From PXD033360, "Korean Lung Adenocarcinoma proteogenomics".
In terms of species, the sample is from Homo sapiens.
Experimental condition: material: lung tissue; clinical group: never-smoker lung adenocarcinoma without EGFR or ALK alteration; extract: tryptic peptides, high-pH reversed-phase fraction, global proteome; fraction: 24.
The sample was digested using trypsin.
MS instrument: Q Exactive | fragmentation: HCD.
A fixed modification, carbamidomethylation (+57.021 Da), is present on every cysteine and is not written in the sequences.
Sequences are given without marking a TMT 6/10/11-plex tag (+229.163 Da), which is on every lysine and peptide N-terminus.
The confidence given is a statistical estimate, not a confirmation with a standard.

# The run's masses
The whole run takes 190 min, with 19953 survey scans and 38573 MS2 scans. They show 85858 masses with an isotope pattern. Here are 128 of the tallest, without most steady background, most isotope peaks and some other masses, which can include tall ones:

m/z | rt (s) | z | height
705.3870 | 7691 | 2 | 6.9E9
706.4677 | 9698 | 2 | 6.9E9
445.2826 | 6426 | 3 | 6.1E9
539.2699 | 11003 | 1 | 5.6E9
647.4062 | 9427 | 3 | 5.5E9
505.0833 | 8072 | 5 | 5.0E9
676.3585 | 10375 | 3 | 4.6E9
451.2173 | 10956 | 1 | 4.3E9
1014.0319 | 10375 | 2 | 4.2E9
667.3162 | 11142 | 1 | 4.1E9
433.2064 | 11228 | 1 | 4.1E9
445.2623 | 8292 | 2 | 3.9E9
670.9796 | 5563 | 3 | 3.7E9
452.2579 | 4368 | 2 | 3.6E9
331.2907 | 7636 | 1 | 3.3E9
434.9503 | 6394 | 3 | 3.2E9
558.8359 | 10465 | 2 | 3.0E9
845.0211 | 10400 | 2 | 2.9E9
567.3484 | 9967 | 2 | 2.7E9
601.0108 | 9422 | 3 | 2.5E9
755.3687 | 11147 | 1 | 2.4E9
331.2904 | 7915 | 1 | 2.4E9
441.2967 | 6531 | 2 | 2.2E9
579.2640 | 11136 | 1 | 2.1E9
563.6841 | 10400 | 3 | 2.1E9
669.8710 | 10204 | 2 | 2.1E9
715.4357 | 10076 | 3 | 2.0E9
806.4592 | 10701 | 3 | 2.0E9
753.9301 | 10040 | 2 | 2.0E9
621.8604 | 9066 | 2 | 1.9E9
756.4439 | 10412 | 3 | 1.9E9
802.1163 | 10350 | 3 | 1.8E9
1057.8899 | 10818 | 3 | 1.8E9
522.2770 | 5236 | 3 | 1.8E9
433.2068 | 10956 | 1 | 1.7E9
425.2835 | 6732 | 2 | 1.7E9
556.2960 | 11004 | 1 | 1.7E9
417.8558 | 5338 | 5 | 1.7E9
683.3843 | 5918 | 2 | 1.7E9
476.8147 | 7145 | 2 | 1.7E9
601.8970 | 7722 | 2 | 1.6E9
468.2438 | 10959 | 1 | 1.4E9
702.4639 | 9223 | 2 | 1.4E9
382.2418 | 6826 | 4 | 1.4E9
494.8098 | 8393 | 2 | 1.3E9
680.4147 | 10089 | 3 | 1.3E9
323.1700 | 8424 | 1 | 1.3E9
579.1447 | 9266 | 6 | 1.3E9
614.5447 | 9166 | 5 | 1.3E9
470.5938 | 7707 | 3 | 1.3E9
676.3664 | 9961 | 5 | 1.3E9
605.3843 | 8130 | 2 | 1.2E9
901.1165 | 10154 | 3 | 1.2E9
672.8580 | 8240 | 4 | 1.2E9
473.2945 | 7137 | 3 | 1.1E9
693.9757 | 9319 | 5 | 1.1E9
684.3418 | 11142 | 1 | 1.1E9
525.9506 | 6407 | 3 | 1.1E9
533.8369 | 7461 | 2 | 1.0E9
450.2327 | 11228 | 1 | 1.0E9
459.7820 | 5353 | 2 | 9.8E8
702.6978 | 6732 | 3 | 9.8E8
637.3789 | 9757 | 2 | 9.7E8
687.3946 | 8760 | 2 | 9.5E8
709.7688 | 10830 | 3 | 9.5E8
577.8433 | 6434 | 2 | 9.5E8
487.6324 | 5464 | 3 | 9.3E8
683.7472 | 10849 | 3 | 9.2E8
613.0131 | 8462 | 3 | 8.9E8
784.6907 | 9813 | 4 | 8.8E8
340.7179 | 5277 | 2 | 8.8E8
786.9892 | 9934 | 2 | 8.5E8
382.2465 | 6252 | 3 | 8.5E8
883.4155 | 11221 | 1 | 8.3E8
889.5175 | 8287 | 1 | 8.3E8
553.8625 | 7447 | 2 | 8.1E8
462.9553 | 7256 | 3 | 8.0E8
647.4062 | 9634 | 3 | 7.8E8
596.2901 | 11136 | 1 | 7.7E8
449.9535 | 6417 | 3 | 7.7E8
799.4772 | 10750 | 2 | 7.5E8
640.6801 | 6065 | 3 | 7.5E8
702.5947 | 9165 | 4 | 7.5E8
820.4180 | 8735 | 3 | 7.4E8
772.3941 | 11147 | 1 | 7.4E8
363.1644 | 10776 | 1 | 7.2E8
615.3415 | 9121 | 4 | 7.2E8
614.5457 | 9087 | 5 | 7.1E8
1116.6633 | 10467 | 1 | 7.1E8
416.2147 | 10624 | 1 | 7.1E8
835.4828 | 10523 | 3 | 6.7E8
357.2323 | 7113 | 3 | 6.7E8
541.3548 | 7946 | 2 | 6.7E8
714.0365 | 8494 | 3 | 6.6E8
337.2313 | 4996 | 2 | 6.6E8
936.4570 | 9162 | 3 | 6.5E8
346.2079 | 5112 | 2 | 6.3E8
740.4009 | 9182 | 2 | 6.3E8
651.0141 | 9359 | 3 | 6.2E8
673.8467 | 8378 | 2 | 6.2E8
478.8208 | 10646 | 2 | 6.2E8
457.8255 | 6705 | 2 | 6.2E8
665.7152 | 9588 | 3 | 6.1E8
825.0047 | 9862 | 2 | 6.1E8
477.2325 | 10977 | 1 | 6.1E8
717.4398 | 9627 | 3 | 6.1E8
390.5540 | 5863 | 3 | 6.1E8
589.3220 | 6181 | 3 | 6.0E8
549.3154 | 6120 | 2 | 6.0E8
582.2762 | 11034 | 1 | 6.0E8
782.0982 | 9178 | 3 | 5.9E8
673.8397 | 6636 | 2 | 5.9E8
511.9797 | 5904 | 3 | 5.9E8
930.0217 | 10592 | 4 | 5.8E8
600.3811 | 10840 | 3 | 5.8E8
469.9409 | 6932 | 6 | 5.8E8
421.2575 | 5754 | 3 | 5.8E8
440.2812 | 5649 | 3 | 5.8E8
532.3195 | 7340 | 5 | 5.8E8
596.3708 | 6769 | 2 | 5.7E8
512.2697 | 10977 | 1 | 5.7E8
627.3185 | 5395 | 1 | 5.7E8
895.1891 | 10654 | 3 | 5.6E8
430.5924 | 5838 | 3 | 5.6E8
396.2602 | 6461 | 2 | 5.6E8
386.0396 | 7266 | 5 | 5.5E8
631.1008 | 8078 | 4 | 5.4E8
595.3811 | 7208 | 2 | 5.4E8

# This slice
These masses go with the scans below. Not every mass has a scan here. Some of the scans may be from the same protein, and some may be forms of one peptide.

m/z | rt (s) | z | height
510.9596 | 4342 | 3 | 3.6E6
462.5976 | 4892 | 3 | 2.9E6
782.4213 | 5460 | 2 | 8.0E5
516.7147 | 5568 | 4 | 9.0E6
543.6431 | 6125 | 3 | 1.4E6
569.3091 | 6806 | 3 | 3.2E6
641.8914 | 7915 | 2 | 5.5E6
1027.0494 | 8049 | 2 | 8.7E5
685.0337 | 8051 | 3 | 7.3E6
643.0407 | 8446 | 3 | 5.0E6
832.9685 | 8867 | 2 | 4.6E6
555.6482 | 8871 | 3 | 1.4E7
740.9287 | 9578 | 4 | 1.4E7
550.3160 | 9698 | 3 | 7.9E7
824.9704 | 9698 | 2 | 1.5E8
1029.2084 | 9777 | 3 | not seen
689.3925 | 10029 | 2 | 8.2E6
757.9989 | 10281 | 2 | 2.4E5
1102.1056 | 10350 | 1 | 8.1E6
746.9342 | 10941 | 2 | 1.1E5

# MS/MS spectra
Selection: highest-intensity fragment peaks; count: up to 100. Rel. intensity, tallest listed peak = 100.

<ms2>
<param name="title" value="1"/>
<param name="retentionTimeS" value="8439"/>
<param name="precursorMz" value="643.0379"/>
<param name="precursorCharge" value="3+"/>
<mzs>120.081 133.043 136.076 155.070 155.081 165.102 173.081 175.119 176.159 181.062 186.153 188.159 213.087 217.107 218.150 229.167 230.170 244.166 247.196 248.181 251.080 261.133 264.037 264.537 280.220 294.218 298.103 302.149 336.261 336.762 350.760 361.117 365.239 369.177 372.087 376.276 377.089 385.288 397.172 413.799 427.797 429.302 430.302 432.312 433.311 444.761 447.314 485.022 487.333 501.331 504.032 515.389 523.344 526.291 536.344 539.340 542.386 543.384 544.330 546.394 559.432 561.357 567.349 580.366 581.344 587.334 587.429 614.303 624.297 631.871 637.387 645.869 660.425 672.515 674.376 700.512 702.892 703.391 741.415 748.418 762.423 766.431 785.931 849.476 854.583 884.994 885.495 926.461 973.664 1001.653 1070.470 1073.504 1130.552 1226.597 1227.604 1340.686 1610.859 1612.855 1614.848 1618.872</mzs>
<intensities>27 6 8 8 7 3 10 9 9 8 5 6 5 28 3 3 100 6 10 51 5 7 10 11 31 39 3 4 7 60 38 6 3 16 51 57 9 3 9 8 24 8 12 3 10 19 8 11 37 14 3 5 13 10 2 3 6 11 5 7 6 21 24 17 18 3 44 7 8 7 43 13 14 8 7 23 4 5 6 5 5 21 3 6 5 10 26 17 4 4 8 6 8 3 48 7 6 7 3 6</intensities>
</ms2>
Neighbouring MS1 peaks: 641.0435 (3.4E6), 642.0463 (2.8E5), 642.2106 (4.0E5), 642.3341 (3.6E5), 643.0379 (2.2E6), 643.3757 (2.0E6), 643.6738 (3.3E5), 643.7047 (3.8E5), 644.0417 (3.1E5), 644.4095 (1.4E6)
Candidates, best first: {"KIPGFCEGGFK": "99%"}
Source protein: Serine incorporator 3 (SERINC3, Q13530)
Matched peaks: 376.276 [y1+], 523.344 [y2+], 580.366 [y3+], 637.387 [y4+], 766.431 [y5+], 926.461 [y6+], 1130.552 [y8+], 1227.604 [y9+], 614.303 [y9++], 1340.686 [y10+], 587.429 [b1+], 294.218 [b1++], 700.512 [b2+], 350.760 [b2++], 854.583 [b4+], 427.797 [b4++], 1001.653 [b5+], 501.331 [b5++], 581.344 [b6++], 645.869 [b7++], 674.376 [b8++], 702.892 [b9++], 748.418 [y5-H2O+], 559.432 [a1+], 672.515 [a2+], 973.664 [a5+], 302.149 [internal-PGF], 120.081 [imm(F)], 133.043 [imm(C(cam))], 230.170 [intact tag], 703.391 [b9++ M+1]

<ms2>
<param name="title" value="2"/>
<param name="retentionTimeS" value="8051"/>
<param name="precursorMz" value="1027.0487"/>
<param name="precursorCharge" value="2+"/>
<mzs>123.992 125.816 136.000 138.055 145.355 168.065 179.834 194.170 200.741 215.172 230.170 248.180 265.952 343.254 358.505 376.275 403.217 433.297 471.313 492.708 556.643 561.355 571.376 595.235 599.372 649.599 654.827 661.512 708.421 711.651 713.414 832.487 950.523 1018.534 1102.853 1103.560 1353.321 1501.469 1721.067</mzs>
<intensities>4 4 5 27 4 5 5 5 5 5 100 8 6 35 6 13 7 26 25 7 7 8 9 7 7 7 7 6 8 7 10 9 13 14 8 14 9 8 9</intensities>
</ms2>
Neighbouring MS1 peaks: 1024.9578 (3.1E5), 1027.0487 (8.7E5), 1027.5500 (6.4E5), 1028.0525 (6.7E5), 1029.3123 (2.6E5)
Candidates, best first: {"LQQNFQDNQFQGK": "99%"}
Source protein: Neutrophil gelatinase-associated lipocalin (LCN2, P80188)
Matched peaks: 376.275 [y1+], 433.297 [y2+], 561.355 [y3+], 708.421 [y4+], 950.523 [y6+], 343.254 [b1+], 471.313 [b2+], 599.372 [b3+], 713.414 [b4+], 1103.560 [b7+], 571.376 [a3+], 1018.534 [precursor-NH3++], 230.170 [intact tag]

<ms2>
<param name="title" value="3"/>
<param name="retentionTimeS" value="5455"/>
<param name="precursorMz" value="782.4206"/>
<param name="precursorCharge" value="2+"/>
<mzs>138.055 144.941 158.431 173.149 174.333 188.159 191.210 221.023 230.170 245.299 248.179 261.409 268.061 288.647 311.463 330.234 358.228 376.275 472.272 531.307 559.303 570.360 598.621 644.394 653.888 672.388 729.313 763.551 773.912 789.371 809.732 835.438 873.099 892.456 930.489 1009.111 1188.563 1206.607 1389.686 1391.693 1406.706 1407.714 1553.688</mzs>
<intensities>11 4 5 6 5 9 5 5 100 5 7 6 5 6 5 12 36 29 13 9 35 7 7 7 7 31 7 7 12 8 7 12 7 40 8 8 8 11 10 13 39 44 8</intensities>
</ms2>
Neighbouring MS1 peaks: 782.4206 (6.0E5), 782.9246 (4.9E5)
Candidates, best first: {"QNSLGSNEEK": "99%"}
Source protein: WW domain-binding protein 4 (WBP4, O75554)
Matched peaks: 376.275 [y1+], 835.438 [y5+], 892.456 [y6+], 1206.607 [y9+], 358.228 [b1+], 472.272 [b2+], 559.303 [b3+], 672.388 [b4+], 930.489 [b7+], 1188.563 [b9+], 330.234 [a1+], 531.307 [a3+], 644.394 [a4+], 773.912 [precursor-NH3++], 230.170 [intact tag]

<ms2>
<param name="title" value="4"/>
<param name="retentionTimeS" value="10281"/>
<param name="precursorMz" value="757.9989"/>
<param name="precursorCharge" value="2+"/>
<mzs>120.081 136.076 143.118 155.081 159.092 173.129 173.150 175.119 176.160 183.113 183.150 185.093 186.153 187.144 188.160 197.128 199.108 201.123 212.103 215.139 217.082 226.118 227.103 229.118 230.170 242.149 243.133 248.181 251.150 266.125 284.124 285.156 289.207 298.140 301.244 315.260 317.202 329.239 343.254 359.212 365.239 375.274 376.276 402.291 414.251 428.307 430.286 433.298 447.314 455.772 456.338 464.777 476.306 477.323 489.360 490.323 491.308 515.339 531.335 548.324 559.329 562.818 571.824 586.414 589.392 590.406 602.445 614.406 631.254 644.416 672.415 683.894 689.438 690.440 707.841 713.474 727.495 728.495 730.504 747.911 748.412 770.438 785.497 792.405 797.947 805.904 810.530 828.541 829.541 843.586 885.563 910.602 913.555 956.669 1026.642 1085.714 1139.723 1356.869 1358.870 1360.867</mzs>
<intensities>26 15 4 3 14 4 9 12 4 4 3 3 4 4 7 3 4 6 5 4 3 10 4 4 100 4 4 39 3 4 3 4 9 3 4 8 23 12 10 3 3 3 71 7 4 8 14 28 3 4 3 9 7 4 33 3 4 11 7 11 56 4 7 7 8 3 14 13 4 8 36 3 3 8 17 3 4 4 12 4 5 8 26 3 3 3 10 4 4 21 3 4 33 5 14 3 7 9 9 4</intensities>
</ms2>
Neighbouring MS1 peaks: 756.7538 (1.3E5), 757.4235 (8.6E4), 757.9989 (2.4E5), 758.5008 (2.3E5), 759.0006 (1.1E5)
Candidates, best first: {"SLEILQIIK": "99%"}
Source protein: Signal recognition particle subunit SRP68 (SRP68, Q9UHB9)
Matched peaks: 376.276 [y1+], 489.360 [y2+], 602.445 [y3+], 730.504 [y4+], 843.586 [y5+], 956.669 [y6+], 1085.714 [y7+], 317.202 [b1+], 430.286 [b2+], 559.329 [b3+], 672.415 [b4+], 785.497 [b5+], 913.555 [b6+], 1026.642 [b7+], 1139.723 [b8+], 713.474 [y4-NH3+], 289.207 [a1+], 402.291 [a2+], 531.335 [a3+], 644.416 [a4+], 885.563 [a6+], 230.170 [intact tag]

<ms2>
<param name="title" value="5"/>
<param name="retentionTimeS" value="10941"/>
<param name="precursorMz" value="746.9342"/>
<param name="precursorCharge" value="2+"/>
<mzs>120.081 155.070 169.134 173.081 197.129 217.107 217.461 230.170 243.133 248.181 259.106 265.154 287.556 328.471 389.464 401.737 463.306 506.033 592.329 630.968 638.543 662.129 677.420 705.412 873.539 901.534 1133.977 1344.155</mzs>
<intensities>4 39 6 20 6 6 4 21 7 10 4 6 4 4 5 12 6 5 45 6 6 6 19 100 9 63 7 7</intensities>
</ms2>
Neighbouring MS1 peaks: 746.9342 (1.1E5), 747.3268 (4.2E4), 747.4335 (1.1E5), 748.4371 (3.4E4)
Candidates, best first: unknown

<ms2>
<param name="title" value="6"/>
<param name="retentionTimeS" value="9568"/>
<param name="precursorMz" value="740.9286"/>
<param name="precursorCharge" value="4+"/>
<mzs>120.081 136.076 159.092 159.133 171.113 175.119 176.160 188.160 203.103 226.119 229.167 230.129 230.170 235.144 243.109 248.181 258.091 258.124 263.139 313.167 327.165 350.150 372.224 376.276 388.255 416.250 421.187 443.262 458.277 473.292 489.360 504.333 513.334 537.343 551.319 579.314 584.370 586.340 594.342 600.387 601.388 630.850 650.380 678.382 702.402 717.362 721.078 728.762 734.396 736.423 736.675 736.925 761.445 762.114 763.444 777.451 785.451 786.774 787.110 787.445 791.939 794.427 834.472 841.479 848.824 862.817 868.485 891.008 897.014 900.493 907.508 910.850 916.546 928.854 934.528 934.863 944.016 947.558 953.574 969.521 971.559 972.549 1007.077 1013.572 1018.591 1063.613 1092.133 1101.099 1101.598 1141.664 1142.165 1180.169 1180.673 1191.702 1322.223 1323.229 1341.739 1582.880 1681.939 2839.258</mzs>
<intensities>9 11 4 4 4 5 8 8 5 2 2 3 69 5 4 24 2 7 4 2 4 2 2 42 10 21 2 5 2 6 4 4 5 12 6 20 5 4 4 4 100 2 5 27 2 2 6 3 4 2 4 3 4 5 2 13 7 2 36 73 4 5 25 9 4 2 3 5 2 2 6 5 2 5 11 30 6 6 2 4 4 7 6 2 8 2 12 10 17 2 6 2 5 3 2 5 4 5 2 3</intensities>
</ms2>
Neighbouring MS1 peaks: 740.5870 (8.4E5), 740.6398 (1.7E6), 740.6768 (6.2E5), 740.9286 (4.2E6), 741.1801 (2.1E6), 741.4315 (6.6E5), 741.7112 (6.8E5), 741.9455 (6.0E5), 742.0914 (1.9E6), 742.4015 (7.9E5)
Candidates, best first: {"WYVVGLAGNAILREDKDPQK with an M+1 precursor": "99%"}
Source protein: Neutrophil gelatinase-associated lipocalin (LCN2, P80188)
Matched peaks: 376.276 [y1+], 504.333 [y2+], 601.388 [y3+], 537.343 [y5++], 971.559 [y13++], 1007.077 [y14++], 1063.613 [y15++], 1092.133 [y16++], 1141.664 [y17++], 761.445 [y17+++], 848.824 [y19+++], 416.250 [b1+], 579.314 [b2+], 678.382 [b3+], 777.451 [b4+], 834.472 [b5+], 947.558 [b6+], 1018.591 [b7+], 944.016 [b15++], 1180.169 [b17++], 787.110 [b17+++], 586.340 [y6-NH3++], 785.451 [y9-NH3++], 934.528 [y12-NH3++], 388.255 [a1+], 551.319 [a2+], 736.423 [precursor-NH3++++], 171.113 [internal-GL], 226.119 [internal-PQ], 235.144 [internal-YV-CO], 243.109 [internal-AGN], 263.139 [internal-YV], 473.292 [internal-DK], 717.362 [internal-EDKD], 136.076 [imm(Y)], 159.092 [imm(W)], 230.170 [intact tag], 736.675 [precursor-NH3++++ M+1], 736.925 [precursor-NH3++++ M+2], 787.445 [b17+++ M+1], 1142.165 [y17++ M+1], 1180.673 [b17++ M+1]

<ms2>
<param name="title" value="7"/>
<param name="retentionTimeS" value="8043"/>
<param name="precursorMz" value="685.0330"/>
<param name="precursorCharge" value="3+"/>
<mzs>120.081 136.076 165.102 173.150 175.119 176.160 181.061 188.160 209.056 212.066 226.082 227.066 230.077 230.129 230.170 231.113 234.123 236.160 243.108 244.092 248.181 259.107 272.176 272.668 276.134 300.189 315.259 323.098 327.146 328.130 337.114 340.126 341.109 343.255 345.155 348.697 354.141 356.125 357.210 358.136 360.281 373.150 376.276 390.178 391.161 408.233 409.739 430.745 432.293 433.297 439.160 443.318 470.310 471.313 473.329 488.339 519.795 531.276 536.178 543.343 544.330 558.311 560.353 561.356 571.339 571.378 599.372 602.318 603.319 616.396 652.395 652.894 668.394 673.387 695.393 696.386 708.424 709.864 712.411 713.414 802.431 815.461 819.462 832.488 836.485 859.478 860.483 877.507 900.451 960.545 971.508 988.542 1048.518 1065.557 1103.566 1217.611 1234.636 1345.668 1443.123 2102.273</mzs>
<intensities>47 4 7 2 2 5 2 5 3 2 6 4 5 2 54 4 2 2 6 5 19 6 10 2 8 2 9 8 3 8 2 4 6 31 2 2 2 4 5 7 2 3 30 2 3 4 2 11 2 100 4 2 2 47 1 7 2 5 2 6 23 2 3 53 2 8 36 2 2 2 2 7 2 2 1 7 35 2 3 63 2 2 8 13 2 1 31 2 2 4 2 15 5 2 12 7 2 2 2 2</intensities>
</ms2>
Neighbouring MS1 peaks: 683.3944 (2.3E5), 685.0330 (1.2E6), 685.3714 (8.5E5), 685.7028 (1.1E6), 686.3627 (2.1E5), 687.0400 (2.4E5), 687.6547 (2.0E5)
Same neutral mass as scan 2, at another charge and at about the same time. The peaks in common include scan 2's b2+, b3+, b4+, b7+, y1+, y2+, y3+ and y4+.
Candidates, best first: {"LQQNFQDNQFQGK": "99%"}
Source protein: Neutrophil gelatinase-associated lipocalin (LCN2, P80188)
Matched peaks: 376.276 [y1+], 433.297 [y2+], 561.356 [y3+], 708.424 [y4+], 836.485 [y5+], 1065.557 [y7+], 343.255 [b1+], 471.313 [b2+], 599.372 [b3+], 713.414 [b4+], 860.483 [b5+], 988.542 [b6+], 1103.566 [b7+], 1217.611 [b8+], 1345.668 [b9+], 543.343 [y3-H2O+], 544.330 [y3-NH3+], 272.668 [y3-NH3++], 819.462 [y5-NH3+], 1048.518 [y7-NH3+], 696.386 [b4-NH3+], 971.508 [b6-NH3+], 315.259 [a1+], 443.318 [a2+], 571.378 [a3+], 832.488 [a5+], 960.545 [a6+], 230.077 [internal-DN], 243.108 [internal-QN], 244.092 [internal-QD], 276.134 [internal-FQ], 358.136 [internal-QDN], 390.178 [internal-QNF], 391.161 [internal-FQD], 120.081 [imm(F)], 230.170 [intact tag]

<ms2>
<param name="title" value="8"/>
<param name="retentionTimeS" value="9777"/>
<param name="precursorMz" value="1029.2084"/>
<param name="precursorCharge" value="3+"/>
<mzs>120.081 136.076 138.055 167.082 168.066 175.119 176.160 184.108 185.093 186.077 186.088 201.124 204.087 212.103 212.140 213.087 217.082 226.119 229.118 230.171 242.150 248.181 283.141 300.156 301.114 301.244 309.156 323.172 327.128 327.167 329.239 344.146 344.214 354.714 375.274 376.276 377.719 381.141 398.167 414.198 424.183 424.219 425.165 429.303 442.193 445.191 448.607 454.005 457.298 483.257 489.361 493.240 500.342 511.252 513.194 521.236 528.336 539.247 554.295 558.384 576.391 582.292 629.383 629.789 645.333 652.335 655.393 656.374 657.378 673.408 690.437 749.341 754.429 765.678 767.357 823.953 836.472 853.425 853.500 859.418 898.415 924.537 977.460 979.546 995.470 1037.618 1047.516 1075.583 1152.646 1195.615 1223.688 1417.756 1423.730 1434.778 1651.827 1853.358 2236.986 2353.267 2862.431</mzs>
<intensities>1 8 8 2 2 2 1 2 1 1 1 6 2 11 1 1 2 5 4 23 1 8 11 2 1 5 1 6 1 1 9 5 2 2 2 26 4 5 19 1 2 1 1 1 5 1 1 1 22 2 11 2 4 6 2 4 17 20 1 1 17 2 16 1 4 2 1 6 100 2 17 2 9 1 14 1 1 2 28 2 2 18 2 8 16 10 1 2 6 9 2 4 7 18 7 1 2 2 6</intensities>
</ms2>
Candidates, best first: {"VQAEPPQTDIDLDPNADLAYNSLK": "99%"}
Source protein: Unconventional myosin-Vb (MYO5B, Q9ULV0)
Matched peaks: 376.276 [y1+], 489.361 [y2+], 576.391 [y3+], 690.437 [y4+], 853.500 [y5+], 924.537 [y6+], 1037.618 [y7+], 1152.646 [y8+], 1223.688 [y9+], 1434.778 [y11+], 329.239 [b1+], 457.298 [b2+], 528.336 [b3+], 657.378 [b4+], 754.429 [b5+], 979.546 [b7+], 1195.615 [b9+], 1423.730 [b11+], 1651.827 [b13+], 558.384 [y3-H2O+], 673.408 [y4-NH3+], 836.472 [y5-NH3+], 1417.756 [y11-NH3+], 301.244 [a1+], 429.303 [a2+], 500.342 [a3+], 629.383 [a4+], 184.108 [internal-PN-CO], 185.093 [internal-DP-CO], 186.088 [internal-NA], 201.124 [internal-SL], 212.103 [internal-PN], 213.087 [internal-DP], 217.082 [internal-TD], 226.119 [internal-PQ], 229.118 [internal-DI], 283.141 [internal-PNA], 300.156 [internal-ADL], 301.114 [internal-NAD], 309.156 [internal-PQT-H2O], 323.172 [internal-PPQ], 327.128 [internal-DPN], 327.167 [internal-PQT], 344.146 [internal-DID], 398.167 [internal-DPNA], 414.198 [internal-NADL], 424.219 [internal-PPQT], 442.193 [internal-PQTD], 445.191 [internal-TDID], 511.252 [internal-PNADL], 539.247 [internal-PPQTD], 582.292 [internal-PNADLA], 652.335 [internal-PPQTDI], 136.076 [imm(Y)], 230.171 [intact tag]

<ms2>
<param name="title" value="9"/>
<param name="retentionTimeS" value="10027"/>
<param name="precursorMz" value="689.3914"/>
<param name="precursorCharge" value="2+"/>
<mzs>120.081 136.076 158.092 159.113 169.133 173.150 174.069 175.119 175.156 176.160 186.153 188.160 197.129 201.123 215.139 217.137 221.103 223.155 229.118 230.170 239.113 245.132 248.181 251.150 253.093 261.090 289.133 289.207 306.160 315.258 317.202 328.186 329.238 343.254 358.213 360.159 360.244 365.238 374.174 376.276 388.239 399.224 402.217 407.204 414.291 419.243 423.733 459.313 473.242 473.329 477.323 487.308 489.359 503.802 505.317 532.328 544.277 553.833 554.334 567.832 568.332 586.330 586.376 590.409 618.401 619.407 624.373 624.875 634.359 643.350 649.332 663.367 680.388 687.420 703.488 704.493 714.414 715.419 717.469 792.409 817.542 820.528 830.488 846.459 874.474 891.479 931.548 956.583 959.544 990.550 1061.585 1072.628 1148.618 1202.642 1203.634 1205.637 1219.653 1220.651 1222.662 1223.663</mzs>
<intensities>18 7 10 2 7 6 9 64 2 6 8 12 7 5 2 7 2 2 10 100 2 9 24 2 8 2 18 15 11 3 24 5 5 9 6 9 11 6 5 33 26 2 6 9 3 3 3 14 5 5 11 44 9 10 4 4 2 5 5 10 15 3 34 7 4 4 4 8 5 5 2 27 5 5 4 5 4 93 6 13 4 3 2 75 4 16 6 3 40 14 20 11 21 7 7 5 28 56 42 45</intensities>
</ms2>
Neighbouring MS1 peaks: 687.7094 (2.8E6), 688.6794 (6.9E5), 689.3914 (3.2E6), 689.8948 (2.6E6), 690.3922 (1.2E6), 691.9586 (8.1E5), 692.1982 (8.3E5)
Candidates, best first: {"SAVVEMLIMR": "99%"}
Source protein: Scaffold protein ILK (ILK, Q13418)
Matched peaks: 175.119 [y1+], 306.160 [y2+], 419.243 [y3+], 532.328 [y4+], 663.367 [y5+], 792.409 [y6+], 891.479 [y7+], 990.550 [y8+], 1061.585 [y9+], 317.202 [b1+], 388.239 [b2+], 487.308 [b3+], 586.376 [b4+], 715.419 [b5+], 846.459 [b6+], 959.544 [b7+], 1072.628 [b8+], 158.092 [y1-NH3+], 289.133 [y2-NH3+], 402.217 [y3-NH3+], 289.207 [a1+], 360.244 [a2+], 459.313 [a3+], 687.420 [a5+], 931.548 [a7+], 680.388 [precursor-H2O++], 201.123 [internal-VE-CO], 217.137 [internal-ML-CO], 229.118 [internal-VE], 245.132 [internal-ML], 261.090 [internal-EM], 328.186 [internal-VVE], 358.213 [internal-MLI], 360.159 [internal-VEM], 374.174 [internal-EML], 399.224 [internal-AVVE], 473.242 [internal-VEML], 230.170 [intact tag]

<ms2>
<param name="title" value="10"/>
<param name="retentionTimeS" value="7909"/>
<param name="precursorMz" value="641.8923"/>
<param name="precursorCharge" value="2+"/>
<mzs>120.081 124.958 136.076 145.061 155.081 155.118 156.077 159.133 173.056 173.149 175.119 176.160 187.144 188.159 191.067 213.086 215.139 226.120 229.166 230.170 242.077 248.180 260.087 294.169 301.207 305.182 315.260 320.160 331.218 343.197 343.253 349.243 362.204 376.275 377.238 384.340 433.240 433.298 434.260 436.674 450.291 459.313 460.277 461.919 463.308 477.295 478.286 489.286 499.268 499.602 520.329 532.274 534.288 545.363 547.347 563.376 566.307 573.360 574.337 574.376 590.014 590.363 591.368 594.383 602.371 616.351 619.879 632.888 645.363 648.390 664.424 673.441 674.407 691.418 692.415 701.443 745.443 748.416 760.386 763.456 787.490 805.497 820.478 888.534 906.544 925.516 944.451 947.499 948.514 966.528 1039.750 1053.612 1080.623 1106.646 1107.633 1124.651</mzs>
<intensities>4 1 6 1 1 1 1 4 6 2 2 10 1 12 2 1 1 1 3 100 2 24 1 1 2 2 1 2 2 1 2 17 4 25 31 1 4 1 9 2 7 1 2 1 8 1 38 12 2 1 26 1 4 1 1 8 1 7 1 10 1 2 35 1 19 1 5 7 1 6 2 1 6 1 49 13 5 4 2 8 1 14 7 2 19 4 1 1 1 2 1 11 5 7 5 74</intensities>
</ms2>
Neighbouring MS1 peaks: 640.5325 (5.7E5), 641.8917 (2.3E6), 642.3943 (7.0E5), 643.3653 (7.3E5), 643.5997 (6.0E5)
Candidates, best first: {"FTITAGSK": "99%"}
Source protein: Fatty acid-binding protein, liver (FABP1, P07148)
Matched peaks: 376.275 [y1+], 463.308 [y2+], 520.329 [y3+], 805.497 [y6+], 906.544 [y7+], 377.238 [b1+], 478.286 [b2+], 591.368 [b3+], 692.415 [b4+], 763.456 [b5+], 820.478 [b6+], 574.337 [y4-NH3+], 787.490 [y6-H2O+], 888.534 [y7-H2O+], 460.277 [b2-H2O+], 573.360 [b3-H2O+], 674.407 [b4-H2O+], 745.443 [b5-H2O+], 349.243 [a1+], 450.291 [a2+], 563.376 [a3+], 664.424 [a4+], 632.888 [precursor-H2O++], 145.061 [internal-GS], 187.144 [internal-TI-CO], 215.139 [internal-TI], 343.197 [internal-ITAG], 120.081 [imm(F)], 230.170 [intact tag]

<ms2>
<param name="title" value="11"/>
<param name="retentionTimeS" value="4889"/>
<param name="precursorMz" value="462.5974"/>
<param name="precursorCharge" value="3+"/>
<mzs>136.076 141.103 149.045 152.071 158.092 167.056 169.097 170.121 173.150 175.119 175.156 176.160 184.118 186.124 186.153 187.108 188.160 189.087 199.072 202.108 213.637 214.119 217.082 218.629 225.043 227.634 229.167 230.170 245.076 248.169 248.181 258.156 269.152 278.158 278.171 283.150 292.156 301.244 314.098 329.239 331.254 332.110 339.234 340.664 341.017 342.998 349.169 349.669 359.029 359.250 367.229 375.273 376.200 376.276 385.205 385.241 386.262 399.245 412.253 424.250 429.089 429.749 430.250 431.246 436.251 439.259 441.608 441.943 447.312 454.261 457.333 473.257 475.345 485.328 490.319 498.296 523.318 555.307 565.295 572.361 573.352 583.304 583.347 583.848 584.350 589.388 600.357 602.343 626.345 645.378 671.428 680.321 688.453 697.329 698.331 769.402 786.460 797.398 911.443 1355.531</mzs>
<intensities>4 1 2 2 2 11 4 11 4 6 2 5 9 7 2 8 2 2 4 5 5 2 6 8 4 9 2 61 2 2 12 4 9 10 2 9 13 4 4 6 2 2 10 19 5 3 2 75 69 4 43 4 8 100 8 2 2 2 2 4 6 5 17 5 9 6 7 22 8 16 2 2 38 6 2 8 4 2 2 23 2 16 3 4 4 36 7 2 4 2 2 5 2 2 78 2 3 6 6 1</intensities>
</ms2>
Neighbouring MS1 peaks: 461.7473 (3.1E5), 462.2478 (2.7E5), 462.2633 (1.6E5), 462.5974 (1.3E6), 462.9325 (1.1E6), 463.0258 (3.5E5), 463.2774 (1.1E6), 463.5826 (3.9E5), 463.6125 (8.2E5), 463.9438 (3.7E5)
Candidates, best first: {"HSEDVNVK": "99%"}
Source protein: Monocarboxylate transporter 2 (SLC16A7, O60669)
Matched peaks: 376.276 [y1+], 475.345 [y2+], 589.388 [y3+], 688.453 [y4+], 367.229 [b1+], 184.118 [b1++], 454.261 [b2+], 227.634 [b2++], 583.304 [b3+], 292.156 [b3++], 698.331 [b4+], 349.669 [b4++], 797.398 [b5+], 911.443 [b6+], 359.250 [y1-NH3+], 457.333 [y2-H2O+], 572.361 [y3-NH3+], 671.428 [y4-NH3+], 786.460 [y5-NH3+], 436.251 [b2-H2O+], 218.629 [b2-H2O++], 565.295 [b3-H2O+], 283.150 [b3-H2O++], 680.321 [b4-H2O+], 340.664 [b4-H2O++], 339.234 [a1+], 555.307 [a3+], 769.402 [a5+], 186.124 [internal-VN-CO], 189.087 [internal-SE-CO], 199.072 [internal-SE-H2O], 214.119 [internal-VN], 217.082 [internal-SE], 245.076 [internal-ED], 314.098 [internal-SED-H2O], 332.110 [internal-SED], 230.170 [intact tag]

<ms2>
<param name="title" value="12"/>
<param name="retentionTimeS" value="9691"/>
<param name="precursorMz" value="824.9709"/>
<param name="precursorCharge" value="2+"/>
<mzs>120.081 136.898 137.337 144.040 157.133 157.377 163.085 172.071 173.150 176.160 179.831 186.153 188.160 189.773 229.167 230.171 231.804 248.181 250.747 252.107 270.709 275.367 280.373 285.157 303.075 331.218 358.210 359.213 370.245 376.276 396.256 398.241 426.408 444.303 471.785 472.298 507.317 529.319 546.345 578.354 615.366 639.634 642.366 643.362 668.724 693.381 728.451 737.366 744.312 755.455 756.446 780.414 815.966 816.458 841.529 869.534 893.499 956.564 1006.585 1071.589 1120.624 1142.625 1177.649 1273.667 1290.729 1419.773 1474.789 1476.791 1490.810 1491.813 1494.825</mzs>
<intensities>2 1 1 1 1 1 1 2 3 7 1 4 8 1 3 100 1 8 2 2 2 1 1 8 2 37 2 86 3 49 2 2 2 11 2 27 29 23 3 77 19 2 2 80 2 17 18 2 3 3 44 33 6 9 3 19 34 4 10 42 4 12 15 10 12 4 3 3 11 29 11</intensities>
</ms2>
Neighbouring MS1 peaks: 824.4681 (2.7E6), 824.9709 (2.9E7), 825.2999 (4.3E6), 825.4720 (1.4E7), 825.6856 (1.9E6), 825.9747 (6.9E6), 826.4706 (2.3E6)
Candidates, best first: {"EIGNIISDAMK": "99%"}
Source protein: 60 kDa heat shock protein, mitochondrial (HSPD1, P10809)
Matched peaks: 376.276 [y1+], 507.317 [y2+], 578.354 [y3+], 693.381 [y4+], 780.414 [y5+], 893.499 [y6+], 1006.585 [y7+], 1120.624 [y8+], 1177.649 [y9+], 1290.729 [y10+], 359.213 [b1+], 472.298 [b2+], 529.319 [b3+], 643.362 [b4+], 756.446 [b5+], 869.534 [b6+], 956.564 [b7+], 1071.589 [b8+], 1142.625 [b9+], 1273.667 [b10+], 331.218 [a1+], 444.303 [a2+], 615.366 [a4+], 728.451 [a5+], 815.966 [precursor-H2O++], 816.458 [precursor-NH3++], 172.071 [internal-GN], 285.157 [internal-IGN], 398.241 [internal-IGNI], 230.171 [intact tag]

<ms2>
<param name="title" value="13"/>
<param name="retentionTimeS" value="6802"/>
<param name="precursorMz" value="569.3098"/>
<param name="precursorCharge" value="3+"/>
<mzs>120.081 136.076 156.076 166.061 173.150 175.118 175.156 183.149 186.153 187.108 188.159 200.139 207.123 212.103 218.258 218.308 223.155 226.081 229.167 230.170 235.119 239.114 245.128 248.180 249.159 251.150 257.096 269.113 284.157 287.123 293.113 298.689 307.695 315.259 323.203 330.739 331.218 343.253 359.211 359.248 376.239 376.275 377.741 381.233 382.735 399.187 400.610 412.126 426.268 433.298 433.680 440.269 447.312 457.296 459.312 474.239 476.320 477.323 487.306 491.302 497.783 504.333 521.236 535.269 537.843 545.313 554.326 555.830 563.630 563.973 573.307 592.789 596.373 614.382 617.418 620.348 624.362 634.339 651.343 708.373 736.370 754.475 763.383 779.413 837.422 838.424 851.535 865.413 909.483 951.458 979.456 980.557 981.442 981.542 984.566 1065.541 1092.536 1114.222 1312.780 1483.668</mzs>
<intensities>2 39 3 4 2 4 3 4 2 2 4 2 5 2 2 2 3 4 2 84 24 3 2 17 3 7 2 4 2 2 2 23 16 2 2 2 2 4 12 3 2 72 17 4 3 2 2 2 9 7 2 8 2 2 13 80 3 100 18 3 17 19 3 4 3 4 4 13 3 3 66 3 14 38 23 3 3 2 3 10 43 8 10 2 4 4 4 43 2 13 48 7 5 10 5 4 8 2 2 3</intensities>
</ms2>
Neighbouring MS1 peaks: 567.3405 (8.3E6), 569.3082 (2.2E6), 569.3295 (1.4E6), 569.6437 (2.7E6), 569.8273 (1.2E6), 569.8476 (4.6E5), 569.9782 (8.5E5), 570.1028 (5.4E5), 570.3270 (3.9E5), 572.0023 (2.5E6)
Candidates, best first: {"EDVYENLHTK": "99%"}
Source protein: Tyrosine-protein phosphatase non-receptor type 6 (PTPN6, P29350)
Matched peaks: 376.275 [y1+], 477.323 [y2+], 614.382 [y3+], 307.695 [y3++], 359.211 [b1+], 474.239 [b2+], 573.307 [b3+], 736.370 [b4+], 865.413 [b5+], 979.456 [b6+], 1092.536 [b7+], 359.248 [y1-NH3+], 459.312 [y2-H2O+], 596.373 [y3-H2O+], 298.689 [y3-H2O++], 331.218 [a1+], 545.313 [a3+], 708.373 [a4+], 837.422 [a5+], 951.458 [a6+], 563.630 [precursor-NH3+++], 223.155 [internal-LH-CO], 239.114 [internal-HT], 251.150 [internal-LH], 293.113 [internal-YE], 136.076 [imm(Y)], 230.170 [intact tag]

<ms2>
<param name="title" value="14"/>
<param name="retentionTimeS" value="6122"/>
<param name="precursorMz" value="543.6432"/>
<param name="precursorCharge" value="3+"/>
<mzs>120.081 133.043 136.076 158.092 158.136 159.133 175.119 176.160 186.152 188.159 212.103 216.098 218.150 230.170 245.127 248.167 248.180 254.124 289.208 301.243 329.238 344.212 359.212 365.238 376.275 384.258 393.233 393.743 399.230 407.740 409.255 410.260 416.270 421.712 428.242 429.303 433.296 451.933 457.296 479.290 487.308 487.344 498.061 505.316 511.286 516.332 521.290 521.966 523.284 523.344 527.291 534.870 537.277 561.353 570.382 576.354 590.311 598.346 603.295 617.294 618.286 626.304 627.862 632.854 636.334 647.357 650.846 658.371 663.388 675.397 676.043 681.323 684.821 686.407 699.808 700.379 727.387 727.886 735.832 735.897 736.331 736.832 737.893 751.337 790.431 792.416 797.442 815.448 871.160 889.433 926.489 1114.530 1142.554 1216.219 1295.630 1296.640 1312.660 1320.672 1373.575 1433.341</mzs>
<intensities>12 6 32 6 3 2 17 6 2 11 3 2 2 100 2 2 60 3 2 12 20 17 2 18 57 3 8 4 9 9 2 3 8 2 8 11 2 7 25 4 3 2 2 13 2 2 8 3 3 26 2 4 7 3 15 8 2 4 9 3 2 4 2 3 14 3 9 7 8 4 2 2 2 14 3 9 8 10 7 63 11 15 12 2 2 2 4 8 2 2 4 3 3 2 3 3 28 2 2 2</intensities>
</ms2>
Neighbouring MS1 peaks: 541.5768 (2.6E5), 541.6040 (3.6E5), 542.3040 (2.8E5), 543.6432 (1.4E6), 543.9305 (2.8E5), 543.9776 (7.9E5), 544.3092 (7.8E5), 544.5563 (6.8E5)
Candidates, best first: {"VSQNREYFK": "99%"}
Source protein: Neutrophil gelatinase-associated lipocalin (LCN2, P80188)
Matched peaks: 376.275 [y1+], 523.344 [y2+], 686.407 [y3+], 815.448 [y4+], 650.846 [y8++], 329.238 [b1+], 416.270 [b2+], 658.371 [b4+], 407.740 [b5++], 797.442 [b5-NH3+], 399.230 [b5-NH3++], 926.489 [b6-NH3+], 301.243 [a1+], 516.332 [a3+], 120.081 [imm(F)], 136.076 [imm(Y)], 230.170 [intact tag]

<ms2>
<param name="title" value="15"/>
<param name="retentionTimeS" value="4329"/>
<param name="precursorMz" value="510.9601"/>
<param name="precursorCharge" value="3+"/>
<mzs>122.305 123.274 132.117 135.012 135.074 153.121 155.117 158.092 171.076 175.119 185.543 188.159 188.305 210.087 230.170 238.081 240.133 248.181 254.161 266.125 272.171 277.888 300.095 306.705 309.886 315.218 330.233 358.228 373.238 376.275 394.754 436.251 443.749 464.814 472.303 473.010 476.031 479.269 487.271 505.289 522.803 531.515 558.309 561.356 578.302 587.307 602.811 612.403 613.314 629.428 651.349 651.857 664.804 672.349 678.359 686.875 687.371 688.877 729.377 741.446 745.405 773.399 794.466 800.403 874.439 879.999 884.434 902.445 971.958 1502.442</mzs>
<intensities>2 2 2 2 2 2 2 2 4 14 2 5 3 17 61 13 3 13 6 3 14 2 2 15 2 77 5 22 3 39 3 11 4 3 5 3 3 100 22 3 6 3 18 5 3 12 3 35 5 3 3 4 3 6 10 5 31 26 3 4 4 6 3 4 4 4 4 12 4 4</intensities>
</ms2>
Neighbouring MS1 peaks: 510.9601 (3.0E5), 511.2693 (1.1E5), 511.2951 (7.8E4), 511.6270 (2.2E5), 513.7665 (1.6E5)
Candidates, best first: {"QEANTEPRK": "99%"}
Source protein: Signal recognition particle subunit SRP68 (SRP68, Q9UHB9)
Matched peaks: 376.275 [y1+], 629.428 [y3+], 315.218 [y3++], 522.803 [y7++], 358.228 [b1+], 487.271 [b2+], 558.309 [b3+], 672.349 [b4+], 773.399 [b5+], 902.445 [b6+], 578.302 [b8++], 612.403 [y3-NH3+], 306.705 [y3-NH3++], 741.446 [y4-NH3+], 884.434 [b6-H2O+], 330.233 [a1+], 745.405 [a5+], 505.289 [precursor-NH3+++], 230.170 [intact tag]

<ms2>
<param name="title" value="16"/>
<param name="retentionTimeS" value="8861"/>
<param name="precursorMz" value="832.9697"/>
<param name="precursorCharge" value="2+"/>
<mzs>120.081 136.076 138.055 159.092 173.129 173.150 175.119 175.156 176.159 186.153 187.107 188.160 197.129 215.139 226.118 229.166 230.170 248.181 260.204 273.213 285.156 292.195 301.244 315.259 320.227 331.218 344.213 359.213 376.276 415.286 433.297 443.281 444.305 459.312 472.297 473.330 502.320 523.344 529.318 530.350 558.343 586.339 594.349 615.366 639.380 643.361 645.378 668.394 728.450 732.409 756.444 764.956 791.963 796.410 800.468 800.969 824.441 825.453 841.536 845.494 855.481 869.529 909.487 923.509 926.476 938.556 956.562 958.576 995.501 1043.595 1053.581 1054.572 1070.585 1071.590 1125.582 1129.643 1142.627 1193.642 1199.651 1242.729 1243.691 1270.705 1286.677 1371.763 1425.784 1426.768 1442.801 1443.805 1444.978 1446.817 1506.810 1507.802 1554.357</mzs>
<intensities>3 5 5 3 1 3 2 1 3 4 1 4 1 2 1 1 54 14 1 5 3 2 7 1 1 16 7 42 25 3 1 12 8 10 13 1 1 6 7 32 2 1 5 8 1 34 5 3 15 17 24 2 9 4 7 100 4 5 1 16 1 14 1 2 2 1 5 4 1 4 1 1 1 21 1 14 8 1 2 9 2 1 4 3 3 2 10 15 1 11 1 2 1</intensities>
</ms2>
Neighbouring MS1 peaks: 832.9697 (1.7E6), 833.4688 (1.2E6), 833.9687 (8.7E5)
Against scan 12, the neutral mass is about 16.00 Da heavier. Recurring here: scan 12's b3+, b4+, b5+, b6+, b7+, b8+, b9+ and y1+. Moved by the same mass: that scan's y3+ to 594.349, y5+ to 796.410, y6+ to 909.487, y9+ to 1193.642.
Candidates, best first: {"EIGNIISDAM[Oxidation]K": "99%"}
Source protein: 60 kDa heat shock protein, mitochondrial (HSPD1, P10809)
Matched peaks: 376.276 [y1+], 594.349 [y3+], 796.410 [y5+], 909.487 [y6+], 1193.642 [y9+], 359.213 [b1+], 472.297 [b2+], 529.318 [b3+], 643.361 [b4+], 756.444 [b5+], 869.529 [b6+], 956.562 [b7+], 1071.590 [b8+], 1142.627 [b9+], 459.312 [y2-CH4SO+], 530.350 [y3-CH4SO+], 645.378 [y4-CH4SO+], 732.409 [y5-CH4SO+], 845.494 [y6-CH4SO+], 958.576 [y7-CH4SO+], 1129.643 [y9-CH4SO+], 1242.729 [y10-CH4SO+], 938.556 [b7-H2O+], 1053.581 [b8-H2O+], 331.218 [a1+], 444.305 [a2+], 615.366 [a4+], 728.450 [a5+], 841.536 [a6+], 1043.595 [a8+], 800.969 [precursor-CH4SO++], 285.156 [internal-IGN], 230.170 [intact tag]

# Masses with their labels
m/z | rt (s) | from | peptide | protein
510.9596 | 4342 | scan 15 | QEANTEPRK | SRP68
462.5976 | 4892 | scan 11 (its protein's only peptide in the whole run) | HSEDVNVK | SLC16A7 (rests on one peptide)
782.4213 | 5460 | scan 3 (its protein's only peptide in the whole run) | QNSLGSNEEK | WBP4 (rests on one peptide)
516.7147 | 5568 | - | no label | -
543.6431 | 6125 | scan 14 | VSQNREYFK | LCN2
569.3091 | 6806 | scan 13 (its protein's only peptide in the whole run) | EDVYENLHTK | PTPN6 (rests on one peptide)
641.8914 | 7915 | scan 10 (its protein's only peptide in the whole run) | FTITAGSK | FABP1 (rests on one peptide)
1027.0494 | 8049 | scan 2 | LQQNFQDNQFQGK | LCN2
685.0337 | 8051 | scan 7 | LQQNFQDNQFQGK | LCN2
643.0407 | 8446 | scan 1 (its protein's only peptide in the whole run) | KIPGFCEGGFK | SERINC3 (rests on one peptide)
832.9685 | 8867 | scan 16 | EIGNIISDAM[Oxidation]K | HSPD1
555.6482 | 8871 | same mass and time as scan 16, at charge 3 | EIGNIISDAM[Oxidation]K | HSPD1
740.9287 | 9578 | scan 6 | WYVVGLAGNAILREDKDPQK with an M+1 precursor | LCN2
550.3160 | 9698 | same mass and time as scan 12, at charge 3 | EIGNIISDAMK | HSPD1
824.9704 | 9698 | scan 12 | EIGNIISDAMK | HSPD1
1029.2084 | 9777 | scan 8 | VQAEPPQTDIDLDPNADLAYNSLK | MYO5B
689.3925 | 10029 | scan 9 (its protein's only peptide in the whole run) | SAVVEMLIMR | ILK (rests on one peptide)
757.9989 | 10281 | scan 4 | SLEILQIIK | SRP68
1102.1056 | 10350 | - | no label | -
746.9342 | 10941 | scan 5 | no label | -

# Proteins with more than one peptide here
- Scans 2, 6, 7 and 14: 3 peptides of Neutrophil gelatinase-associated lipocalin (LCN2, P80188). These scans cover residues 38-70 and 146-154 of its 198 residues.
- Scans 4 and 15: 2 peptides of Signal recognition particle subunit SRP68 (SRP68, Q9UHB9). These scans cover residues 59-67 and 143-151 of its 627 residues.